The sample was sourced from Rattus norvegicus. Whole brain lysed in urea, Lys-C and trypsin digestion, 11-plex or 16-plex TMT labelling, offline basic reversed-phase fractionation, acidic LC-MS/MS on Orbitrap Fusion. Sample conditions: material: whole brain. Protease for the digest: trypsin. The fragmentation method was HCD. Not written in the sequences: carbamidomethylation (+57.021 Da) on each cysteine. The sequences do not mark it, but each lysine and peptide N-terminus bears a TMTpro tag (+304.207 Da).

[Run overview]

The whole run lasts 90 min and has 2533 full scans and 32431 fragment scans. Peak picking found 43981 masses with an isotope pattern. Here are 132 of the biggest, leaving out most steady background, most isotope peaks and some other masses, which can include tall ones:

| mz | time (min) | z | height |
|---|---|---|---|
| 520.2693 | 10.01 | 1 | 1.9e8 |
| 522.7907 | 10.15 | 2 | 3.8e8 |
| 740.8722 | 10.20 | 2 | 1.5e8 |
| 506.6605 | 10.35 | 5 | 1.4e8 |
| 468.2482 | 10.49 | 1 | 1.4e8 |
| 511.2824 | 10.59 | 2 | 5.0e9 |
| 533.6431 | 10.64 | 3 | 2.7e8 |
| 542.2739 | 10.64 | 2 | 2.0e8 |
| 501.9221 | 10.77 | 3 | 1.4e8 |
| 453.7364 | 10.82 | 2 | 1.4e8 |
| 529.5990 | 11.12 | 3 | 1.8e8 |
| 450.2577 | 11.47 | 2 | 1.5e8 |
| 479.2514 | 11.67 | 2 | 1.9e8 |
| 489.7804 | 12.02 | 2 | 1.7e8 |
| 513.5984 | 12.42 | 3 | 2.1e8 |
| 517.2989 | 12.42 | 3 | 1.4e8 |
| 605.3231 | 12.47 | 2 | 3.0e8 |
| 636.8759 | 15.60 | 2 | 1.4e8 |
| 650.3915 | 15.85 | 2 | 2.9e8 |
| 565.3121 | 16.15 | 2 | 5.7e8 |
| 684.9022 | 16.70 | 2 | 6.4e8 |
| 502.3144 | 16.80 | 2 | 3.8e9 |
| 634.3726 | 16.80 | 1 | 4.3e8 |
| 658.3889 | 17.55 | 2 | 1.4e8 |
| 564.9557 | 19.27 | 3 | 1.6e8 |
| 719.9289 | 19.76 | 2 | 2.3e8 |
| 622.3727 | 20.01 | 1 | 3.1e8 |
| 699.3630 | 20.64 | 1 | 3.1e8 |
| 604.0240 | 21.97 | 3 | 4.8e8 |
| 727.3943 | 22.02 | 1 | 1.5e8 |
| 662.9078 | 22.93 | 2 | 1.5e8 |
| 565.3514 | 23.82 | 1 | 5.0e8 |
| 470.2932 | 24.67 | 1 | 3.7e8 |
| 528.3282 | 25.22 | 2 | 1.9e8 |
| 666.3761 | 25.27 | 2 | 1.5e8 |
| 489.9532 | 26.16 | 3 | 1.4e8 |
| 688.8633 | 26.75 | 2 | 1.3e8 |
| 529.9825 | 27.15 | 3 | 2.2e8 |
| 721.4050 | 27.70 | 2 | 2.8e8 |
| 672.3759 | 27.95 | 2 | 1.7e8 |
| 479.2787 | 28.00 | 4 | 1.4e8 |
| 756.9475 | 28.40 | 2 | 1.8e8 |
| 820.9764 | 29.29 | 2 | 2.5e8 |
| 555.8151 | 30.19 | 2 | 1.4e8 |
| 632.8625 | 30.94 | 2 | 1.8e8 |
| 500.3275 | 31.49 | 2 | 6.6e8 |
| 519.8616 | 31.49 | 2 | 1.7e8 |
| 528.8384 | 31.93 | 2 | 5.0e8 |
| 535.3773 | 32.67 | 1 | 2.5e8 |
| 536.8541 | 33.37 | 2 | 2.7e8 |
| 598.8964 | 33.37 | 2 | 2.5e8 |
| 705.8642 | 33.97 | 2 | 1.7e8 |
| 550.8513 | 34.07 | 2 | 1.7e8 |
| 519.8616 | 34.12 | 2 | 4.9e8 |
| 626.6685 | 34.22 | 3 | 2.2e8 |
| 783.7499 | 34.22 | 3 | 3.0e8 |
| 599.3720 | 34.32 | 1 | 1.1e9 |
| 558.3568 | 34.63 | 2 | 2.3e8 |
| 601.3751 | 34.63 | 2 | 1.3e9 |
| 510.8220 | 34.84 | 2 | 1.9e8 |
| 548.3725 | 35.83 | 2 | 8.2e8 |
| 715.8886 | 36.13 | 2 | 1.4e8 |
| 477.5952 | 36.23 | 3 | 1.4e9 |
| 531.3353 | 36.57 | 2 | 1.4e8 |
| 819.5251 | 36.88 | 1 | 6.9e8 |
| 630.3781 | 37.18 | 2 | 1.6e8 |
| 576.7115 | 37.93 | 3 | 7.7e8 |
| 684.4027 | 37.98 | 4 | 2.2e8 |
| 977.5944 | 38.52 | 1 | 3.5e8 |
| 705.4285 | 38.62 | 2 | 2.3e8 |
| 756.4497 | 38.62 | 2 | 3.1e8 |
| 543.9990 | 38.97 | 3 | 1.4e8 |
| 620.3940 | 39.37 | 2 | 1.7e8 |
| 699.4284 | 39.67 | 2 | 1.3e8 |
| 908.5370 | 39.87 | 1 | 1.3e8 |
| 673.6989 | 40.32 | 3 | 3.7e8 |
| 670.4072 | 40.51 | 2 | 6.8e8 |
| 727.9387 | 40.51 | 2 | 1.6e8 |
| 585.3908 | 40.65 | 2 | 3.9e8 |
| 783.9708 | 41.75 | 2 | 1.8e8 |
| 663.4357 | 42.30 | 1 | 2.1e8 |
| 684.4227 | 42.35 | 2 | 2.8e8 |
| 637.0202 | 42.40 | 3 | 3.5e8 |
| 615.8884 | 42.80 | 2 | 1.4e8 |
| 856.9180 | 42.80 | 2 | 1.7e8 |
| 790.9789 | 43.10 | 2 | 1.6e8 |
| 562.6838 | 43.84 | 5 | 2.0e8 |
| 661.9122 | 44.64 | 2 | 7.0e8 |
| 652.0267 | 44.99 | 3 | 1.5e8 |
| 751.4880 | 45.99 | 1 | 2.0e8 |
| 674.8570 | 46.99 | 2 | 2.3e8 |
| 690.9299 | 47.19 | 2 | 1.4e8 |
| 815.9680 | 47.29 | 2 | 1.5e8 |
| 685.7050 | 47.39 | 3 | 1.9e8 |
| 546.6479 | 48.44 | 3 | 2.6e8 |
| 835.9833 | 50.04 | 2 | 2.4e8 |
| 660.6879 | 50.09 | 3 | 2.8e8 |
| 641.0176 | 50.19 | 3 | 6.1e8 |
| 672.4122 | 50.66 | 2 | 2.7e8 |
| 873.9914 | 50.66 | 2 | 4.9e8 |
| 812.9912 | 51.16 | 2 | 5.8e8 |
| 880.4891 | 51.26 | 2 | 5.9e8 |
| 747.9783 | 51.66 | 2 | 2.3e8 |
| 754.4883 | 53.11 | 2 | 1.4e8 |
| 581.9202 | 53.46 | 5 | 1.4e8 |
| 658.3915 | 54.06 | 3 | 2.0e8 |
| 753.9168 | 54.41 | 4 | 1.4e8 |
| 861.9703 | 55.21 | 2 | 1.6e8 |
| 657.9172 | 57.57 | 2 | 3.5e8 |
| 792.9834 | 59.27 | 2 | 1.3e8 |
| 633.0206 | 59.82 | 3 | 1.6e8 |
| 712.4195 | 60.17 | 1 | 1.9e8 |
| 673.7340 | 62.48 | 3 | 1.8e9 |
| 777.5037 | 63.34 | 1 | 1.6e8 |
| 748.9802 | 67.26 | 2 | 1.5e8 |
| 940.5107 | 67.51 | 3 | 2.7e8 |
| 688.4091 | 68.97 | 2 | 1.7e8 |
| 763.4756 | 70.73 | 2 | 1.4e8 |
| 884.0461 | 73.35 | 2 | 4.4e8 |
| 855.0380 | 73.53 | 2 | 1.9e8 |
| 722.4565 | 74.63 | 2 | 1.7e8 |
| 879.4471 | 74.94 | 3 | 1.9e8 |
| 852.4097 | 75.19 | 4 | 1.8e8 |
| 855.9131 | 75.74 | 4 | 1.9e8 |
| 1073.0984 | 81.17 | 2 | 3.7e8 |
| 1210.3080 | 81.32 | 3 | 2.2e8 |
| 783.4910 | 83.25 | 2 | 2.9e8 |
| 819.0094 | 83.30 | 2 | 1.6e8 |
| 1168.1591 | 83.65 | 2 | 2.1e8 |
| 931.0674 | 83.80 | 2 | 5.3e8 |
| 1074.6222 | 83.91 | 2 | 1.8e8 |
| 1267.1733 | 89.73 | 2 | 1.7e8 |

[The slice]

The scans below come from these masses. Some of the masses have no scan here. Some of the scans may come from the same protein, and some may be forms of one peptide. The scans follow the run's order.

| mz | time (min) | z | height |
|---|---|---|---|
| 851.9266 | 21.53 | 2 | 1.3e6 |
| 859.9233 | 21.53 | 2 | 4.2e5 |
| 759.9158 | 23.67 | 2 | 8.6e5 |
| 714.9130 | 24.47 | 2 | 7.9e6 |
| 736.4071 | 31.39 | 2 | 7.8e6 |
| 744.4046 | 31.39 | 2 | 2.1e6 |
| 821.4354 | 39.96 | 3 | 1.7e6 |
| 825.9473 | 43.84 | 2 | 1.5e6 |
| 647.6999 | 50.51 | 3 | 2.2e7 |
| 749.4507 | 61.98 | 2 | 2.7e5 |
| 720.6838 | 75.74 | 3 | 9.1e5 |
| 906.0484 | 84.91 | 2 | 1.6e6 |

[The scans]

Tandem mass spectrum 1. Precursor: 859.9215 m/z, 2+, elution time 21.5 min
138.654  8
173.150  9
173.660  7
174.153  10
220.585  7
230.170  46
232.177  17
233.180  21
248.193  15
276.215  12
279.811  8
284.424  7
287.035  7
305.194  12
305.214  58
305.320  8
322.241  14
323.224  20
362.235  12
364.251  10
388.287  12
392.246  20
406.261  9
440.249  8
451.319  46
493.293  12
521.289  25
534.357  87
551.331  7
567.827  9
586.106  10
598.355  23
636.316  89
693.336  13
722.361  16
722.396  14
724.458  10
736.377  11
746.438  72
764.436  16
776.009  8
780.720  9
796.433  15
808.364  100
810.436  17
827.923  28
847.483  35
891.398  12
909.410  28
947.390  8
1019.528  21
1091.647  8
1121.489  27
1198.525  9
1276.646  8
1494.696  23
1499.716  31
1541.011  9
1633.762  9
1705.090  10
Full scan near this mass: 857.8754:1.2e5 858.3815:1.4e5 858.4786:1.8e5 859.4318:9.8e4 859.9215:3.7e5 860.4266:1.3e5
Explained peaks:
451.319  y1
598.355  y2
810.436  y4
392.246  b1
521.289  b2
636.316  b3
693.336  b4
808.364  b5
909.410  b6
1121.489  b8
534.357  y2-CH4SO
746.438  y4-CH4SO
847.483  y5-CH4SO
1019.528  y7-CH4SO
891.398  b6-H2O
364.251  a1
493.293  a2
827.923  p-CH4SO²⁺
305.214  whole tag
Proposed peptide: SEDGDTPDM[Oxidation]K
Assignment confidence: very strong

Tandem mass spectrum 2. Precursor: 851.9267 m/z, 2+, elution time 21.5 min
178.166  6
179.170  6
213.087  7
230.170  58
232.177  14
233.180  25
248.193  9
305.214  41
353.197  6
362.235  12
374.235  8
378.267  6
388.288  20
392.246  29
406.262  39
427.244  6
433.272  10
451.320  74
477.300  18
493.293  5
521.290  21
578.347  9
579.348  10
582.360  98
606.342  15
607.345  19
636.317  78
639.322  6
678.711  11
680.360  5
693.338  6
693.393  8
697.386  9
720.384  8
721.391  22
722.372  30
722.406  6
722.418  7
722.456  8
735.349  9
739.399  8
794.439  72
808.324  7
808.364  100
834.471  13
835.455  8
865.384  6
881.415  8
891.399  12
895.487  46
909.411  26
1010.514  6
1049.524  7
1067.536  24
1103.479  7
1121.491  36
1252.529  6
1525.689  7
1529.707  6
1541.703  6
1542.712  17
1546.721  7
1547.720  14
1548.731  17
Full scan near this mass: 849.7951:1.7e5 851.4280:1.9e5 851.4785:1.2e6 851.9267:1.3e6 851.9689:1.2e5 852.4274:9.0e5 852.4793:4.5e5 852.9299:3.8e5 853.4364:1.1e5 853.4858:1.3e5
Compared with scan 1, this peptide measures about 15.99 Da lighter. Shared peaks include that scan's b1, b2, b3, b4, b5, b6, b8 and y1. Moved by the same mass: scan 1's y2 to 582.360, y4 to 794.439.
Explained peaks:
451.320  y1
582.360  y2
697.386  y3
794.439  y4
895.487  y5
1010.514  y6
1067.536  y7
392.246  b1
521.290  b2
636.317  b3
693.338  b4
808.364  b5
909.411  b6
1121.491  b8
1252.529  b9
680.360  y3-NH3
1049.524  y7-H2O
891.399  b6-H2O
1103.479  b8-H2O
493.293  a2
881.415  a6
213.087  internal-PD
305.214  whole tag
Proposed peptide: SEDGDTPDMK
Assignment confidence: very strong

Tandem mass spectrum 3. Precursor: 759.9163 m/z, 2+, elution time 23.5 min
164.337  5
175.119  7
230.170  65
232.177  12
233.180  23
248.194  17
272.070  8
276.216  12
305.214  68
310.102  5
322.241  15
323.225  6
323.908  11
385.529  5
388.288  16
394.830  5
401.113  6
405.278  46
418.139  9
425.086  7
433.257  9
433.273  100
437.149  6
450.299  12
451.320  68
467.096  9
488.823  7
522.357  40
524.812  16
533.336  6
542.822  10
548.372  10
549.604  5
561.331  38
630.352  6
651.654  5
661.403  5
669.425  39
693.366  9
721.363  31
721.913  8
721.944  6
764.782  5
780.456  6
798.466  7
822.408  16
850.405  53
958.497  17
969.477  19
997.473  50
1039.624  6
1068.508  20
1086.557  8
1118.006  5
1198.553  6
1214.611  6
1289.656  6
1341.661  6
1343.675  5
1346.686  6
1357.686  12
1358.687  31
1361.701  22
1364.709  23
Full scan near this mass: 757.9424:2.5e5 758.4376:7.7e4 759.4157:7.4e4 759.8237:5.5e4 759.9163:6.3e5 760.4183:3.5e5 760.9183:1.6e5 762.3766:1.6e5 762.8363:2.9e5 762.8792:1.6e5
Explained peaks:
451.320  y1
522.357  y2
669.425  y3
798.466  y4
958.497  y5
1086.557  y6
433.273  b1
561.331  b2
721.363  b3
850.405  b4
997.473  b5
1068.508  b6
780.456  y4-H2O
405.278  a1
533.336  a2
693.366  a3
822.408  a4
969.477  a5
418.139  internal-QCE
437.149  internal-CEF
305.214  whole tag
Proposed peptide: QQCEFAK
Assignment confidence: very strong

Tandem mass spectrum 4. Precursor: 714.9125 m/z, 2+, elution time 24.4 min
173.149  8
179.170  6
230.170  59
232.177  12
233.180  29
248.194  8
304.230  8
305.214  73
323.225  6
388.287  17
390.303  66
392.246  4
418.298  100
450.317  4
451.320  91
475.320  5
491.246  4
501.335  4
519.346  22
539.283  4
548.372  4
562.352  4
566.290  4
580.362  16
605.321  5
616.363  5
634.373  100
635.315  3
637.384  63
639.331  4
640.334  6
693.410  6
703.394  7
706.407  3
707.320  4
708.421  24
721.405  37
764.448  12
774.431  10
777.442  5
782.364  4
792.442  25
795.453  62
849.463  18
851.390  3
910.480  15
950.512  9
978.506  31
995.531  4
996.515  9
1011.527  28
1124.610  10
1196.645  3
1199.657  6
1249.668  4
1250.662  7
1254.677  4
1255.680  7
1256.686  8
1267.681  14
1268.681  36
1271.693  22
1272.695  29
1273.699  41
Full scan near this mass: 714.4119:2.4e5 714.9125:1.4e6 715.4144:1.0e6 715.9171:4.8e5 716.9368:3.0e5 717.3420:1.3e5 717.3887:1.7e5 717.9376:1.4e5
Explained peaks:
451.320  y1
580.362  y2
637.384  y3
708.421  y4
795.453  y5
910.480  y6
1011.527  y7
418.298  b1
519.346  b2
634.373  b3
721.405  b4
792.442  b5
849.463  b6
978.506  b7
562.352  y2-H2O
777.442  y5-H2O
501.335  b2-H2O
616.363  b3-H2O
703.394  b4-H2O
774.431  b5-H2O
390.303  a1
693.410  a4
764.448  a5
950.512  a7
305.214  whole tag
Proposed peptide: LTDSAGEK
Assignment confidence: very strong

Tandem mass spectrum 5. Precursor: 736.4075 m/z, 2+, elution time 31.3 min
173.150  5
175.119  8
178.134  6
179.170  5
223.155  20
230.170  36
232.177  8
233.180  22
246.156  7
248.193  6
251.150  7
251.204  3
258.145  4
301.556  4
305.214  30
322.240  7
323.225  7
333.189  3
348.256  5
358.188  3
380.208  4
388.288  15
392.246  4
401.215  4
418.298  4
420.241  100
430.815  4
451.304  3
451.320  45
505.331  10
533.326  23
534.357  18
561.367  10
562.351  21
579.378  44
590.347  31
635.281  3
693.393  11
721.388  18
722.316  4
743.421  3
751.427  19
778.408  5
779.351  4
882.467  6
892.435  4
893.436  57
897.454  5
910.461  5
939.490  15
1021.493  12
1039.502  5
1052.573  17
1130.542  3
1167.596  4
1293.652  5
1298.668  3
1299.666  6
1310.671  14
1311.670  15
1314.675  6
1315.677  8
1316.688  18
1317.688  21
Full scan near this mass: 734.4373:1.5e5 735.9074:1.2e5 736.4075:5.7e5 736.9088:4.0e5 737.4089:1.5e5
Explained peaks:
451.320  y1
579.378  y2
751.427  y4
882.467  y5
939.490  y6
1052.573  y7
420.241  b1
533.326  b2
590.347  b3
721.388  b4
778.408  b5
893.436  b6
1021.493  b7
561.367  y2-H2O
392.246  a1
505.331  a2
562.351  a3
693.393  a4
305.214  whole tag
Proposed peptide: DLGMGDQK
Assignment confidence: very strong

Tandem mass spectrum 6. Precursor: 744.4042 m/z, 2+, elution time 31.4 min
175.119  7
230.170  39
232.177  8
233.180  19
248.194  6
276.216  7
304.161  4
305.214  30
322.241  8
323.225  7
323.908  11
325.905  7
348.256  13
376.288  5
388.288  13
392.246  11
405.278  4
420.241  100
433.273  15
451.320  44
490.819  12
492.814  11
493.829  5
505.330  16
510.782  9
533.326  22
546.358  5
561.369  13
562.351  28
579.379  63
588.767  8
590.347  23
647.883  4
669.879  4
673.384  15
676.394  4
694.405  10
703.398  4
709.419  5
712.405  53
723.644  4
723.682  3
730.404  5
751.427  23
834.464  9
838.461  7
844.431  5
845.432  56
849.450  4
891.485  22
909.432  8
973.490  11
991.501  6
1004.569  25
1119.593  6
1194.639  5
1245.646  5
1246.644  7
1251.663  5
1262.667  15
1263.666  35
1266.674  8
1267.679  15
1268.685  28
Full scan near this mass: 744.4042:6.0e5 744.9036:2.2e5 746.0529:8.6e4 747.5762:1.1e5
Relative to scan 5, the neutral mass is about 15.99 Da heavier. The peaks in common include that scan's b1, b2, b3, y1, y2 and y4. Shifted by that mass: that scan's b6 to 909.432.
Explained peaks:
451.320  y1
579.379  y2
694.405  y3
751.427  y4
420.241  b1
533.326  b2
590.347  b3
909.432  b6
561.369  y2-H2O
676.394  y3-H2O
834.464  y5-CH4SO
891.485  y6-CH4SO
1004.569  y7-CH4SO
673.384  b4-CH4SO
730.404  b5-CH4SO
845.432  b6-CH4SO
973.490  b7-CH4SO
392.246  a1
505.330  a2
562.351  a3
712.405  p-CH4SO²⁺
305.214  whole tag
Proposed peptide: DLGM[Oxidation]GDQK
Assignment confidence: very strong

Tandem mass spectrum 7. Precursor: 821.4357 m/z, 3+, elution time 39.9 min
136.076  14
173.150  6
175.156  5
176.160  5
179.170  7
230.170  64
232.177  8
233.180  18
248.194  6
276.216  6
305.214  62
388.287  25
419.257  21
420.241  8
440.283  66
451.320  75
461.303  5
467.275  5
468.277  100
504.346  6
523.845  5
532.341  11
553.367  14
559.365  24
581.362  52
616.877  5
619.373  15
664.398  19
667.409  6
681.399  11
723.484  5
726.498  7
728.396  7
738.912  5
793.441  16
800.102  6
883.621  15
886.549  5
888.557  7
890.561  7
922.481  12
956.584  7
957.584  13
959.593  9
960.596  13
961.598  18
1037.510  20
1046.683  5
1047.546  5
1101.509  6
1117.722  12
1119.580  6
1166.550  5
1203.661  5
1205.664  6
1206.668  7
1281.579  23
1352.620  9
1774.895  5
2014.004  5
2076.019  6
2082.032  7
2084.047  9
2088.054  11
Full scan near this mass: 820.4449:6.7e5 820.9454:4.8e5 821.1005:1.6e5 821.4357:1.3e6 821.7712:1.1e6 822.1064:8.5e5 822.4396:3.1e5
Explained peaks:
451.320  y1
883.621  y2
1046.683  y3
523.845  y3²⁺
1117.722  y4
559.365  y4²⁺
616.877  y5²⁺
681.399  y6²⁺
738.912  y7²⁺
468.277  b1
581.362  b2
728.396  b3
1101.509  b6
664.398  b3-CH4SO
793.441  b4-CH4SO
922.481  b5-CH4SO
1037.510  b6-CH4SO
1166.550  b7-CH4SO
1281.579  b8-CH4SO
1352.620  b9-CH4SO
440.283  a1
553.367  a2
800.102  p-CH4SO³⁺
667.409  internal-AYK
136.076  immonium Y
305.214  whole tag
Proposed peptide: YLM[Oxidation]EEDEDAYKK
Assignment confidence: very strong

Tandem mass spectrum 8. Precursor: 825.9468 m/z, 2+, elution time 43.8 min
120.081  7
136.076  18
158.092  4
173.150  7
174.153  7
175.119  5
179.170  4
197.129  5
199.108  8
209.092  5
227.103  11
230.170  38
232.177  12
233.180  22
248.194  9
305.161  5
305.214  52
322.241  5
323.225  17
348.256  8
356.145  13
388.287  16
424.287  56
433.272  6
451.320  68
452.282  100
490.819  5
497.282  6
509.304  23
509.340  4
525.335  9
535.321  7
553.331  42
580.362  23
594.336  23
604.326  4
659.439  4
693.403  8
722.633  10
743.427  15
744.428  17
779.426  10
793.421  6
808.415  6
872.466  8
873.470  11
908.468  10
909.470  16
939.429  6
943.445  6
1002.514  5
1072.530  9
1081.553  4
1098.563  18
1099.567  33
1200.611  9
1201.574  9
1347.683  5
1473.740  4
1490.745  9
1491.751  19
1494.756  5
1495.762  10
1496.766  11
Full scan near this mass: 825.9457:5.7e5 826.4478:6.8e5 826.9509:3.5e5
Explained peaks:
451.320  y1
580.362  y2
743.427  y3
872.466  y4
1098.563  y6
452.282  b1
553.331  b2
779.426  b4
908.468  b5
535.321  b2-H2O
424.287  a1
525.335  a2
199.108  internal-TP
209.092  internal-PE-H2O
227.103  internal-PE
356.145  internal-PEE
120.081  immonium F
136.076  immonium Y
305.214  whole tag
Proposed peptide: FTPEEYEK
Assignment confidence: very strong

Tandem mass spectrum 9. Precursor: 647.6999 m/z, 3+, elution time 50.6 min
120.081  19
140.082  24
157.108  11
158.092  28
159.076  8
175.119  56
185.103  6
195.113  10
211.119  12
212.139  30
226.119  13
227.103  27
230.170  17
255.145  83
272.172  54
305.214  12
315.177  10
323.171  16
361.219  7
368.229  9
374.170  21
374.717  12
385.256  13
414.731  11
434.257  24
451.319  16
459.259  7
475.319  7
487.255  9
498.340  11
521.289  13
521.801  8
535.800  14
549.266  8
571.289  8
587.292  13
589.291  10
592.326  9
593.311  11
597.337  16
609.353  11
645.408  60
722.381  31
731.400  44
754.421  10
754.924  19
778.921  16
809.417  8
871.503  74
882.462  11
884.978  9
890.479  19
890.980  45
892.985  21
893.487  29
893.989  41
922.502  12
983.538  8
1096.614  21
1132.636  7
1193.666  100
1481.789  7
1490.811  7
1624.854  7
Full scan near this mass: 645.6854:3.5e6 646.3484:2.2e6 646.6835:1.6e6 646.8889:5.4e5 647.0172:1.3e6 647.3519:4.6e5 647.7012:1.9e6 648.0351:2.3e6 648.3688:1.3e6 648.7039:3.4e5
Explained peaks:
175.119  y1
272.172  y2
385.256  y3
498.340  y4
645.408  y5
871.503  y7
1096.614  y9
1193.666  y10
597.337  y10²⁺
754.421  y13²⁺
434.257  b1
521.289  b2
592.326  b3
374.717  b4²⁺
535.800  b7²⁺
722.381  b10²⁺
778.921  b11²⁺
157.108  y1-H2O
158.092  y1-NH3
255.145  y2-NH3
368.229  y3-NH3
1490.811  y13-NH3
731.400  b4-NH3
414.731  b5-NH3²⁺
159.076  internal-SA
195.113  internal-PP
226.119  internal-PQ
227.103  internal-PE
315.177  internal-SAR
323.171  internal-PPQ
374.170  internal-PEF
487.255  internal-PEFL
549.266  internal-PPQPE
120.081  immonium F
305.214  whole tag
Proposed peptide: ESARPPQPEFLLPR
Assignment confidence: very strong

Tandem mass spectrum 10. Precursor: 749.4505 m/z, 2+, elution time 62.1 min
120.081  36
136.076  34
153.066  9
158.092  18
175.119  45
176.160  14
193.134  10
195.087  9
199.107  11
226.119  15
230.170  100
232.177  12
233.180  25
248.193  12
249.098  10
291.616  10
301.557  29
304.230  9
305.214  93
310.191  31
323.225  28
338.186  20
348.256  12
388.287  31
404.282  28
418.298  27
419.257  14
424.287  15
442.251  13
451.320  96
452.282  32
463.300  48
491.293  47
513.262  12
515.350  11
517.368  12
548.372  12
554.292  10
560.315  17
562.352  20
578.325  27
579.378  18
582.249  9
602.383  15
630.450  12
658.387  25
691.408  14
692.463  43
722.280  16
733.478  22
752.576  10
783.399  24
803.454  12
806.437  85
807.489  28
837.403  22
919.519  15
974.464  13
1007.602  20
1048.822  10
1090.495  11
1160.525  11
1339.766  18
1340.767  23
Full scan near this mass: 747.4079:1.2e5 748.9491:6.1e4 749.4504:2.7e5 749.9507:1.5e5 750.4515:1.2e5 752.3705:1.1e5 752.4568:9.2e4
Explained peaks:
451.320  y1
579.378  y2
692.463  y3
807.489  y4
1007.602  y6
491.293  b1
578.325  b2
691.408  b3
806.437  b4
919.519  b5
562.352  y2-NH3
560.315  b2-H2O
463.300  a1
305.214  whole tag
Proposed peptide: WSIDLQK
Assignment confidence: strong

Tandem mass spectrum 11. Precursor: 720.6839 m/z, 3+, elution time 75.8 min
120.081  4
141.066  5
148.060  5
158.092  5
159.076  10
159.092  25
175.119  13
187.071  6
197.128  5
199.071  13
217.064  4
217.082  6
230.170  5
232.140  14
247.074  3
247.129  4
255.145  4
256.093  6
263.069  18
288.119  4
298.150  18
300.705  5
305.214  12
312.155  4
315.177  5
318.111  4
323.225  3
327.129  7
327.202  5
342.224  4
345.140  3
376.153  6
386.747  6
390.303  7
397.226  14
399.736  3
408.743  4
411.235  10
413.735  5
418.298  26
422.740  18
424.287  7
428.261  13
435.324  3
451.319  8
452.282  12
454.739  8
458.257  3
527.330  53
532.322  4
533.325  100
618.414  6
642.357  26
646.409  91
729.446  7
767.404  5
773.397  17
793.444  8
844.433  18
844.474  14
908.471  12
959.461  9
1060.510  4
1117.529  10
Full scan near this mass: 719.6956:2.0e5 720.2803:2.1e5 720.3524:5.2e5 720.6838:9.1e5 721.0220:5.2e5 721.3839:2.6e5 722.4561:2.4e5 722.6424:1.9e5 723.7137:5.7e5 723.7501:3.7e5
Explained peaks:
175.119  y1
232.140  y2
418.298  b1
533.325  b2
646.409  b3
793.444  b4
908.471  b5
158.092  y1-NH3
458.257  y4-H2O
773.397  y7-CH4SO
844.433  y8-CH4SO
959.461  y9-CH4SO
1060.510  y10-CH4SO
1117.529  y11-CH4SO
729.446  b4-CH4SO
844.474  b5-CH4SO
390.303  a1
618.414  a3
288.119  internal-TDA
345.140  internal-DAGT
376.153  internal-DLM[Oxidation]
305.214  whole tag
Proposed peptide: LDLM[Oxidation]DAGTDAM[Oxidation]DVLMGR
Assignment confidence: moderate
Next best: LDLM[Oxidation]DAGTDAMDVLM[Oxidation]GR [very weak]
Same sequence; the site is what is uncertain.

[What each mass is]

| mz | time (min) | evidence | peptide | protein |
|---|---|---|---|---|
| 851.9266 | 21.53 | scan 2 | SEDGDTPDMK | Ryr2 |
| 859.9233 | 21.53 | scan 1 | SEDGDTPDM[Oxidation]K | Ryr2 |
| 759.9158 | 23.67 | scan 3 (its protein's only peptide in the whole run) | QQCEFAK | Necap2 (rests on one peptide) |
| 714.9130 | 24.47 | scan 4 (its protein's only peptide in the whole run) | LTDSAGEK | Ubxn6 (rests on one peptide) |
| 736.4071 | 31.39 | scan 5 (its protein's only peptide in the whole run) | DLGMGDQK | Slc9a7 (rests on one peptide) |
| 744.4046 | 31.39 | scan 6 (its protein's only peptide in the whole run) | DLGM[Oxidation]GDQK | Slc9a7 (rests on one peptide) |
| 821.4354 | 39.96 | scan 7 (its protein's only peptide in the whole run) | YLM[Oxidation]EEDEDAYKK | Rpl5 (rests on one peptide) |
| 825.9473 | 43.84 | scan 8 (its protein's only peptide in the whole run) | FTPEEYEK | Tmem107 (rests on one peptide) |
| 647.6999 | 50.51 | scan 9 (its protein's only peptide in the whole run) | ESARPPQPEFLLPR | Atcay (rests on one peptide) |
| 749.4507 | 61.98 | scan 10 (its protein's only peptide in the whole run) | WSIDLQK | Pdp1 (rests on one peptide) |
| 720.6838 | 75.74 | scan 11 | LDLM[Oxidation]DAGTDAM[Oxidation]DVLMGR (site uncertain) | Dnm1l |
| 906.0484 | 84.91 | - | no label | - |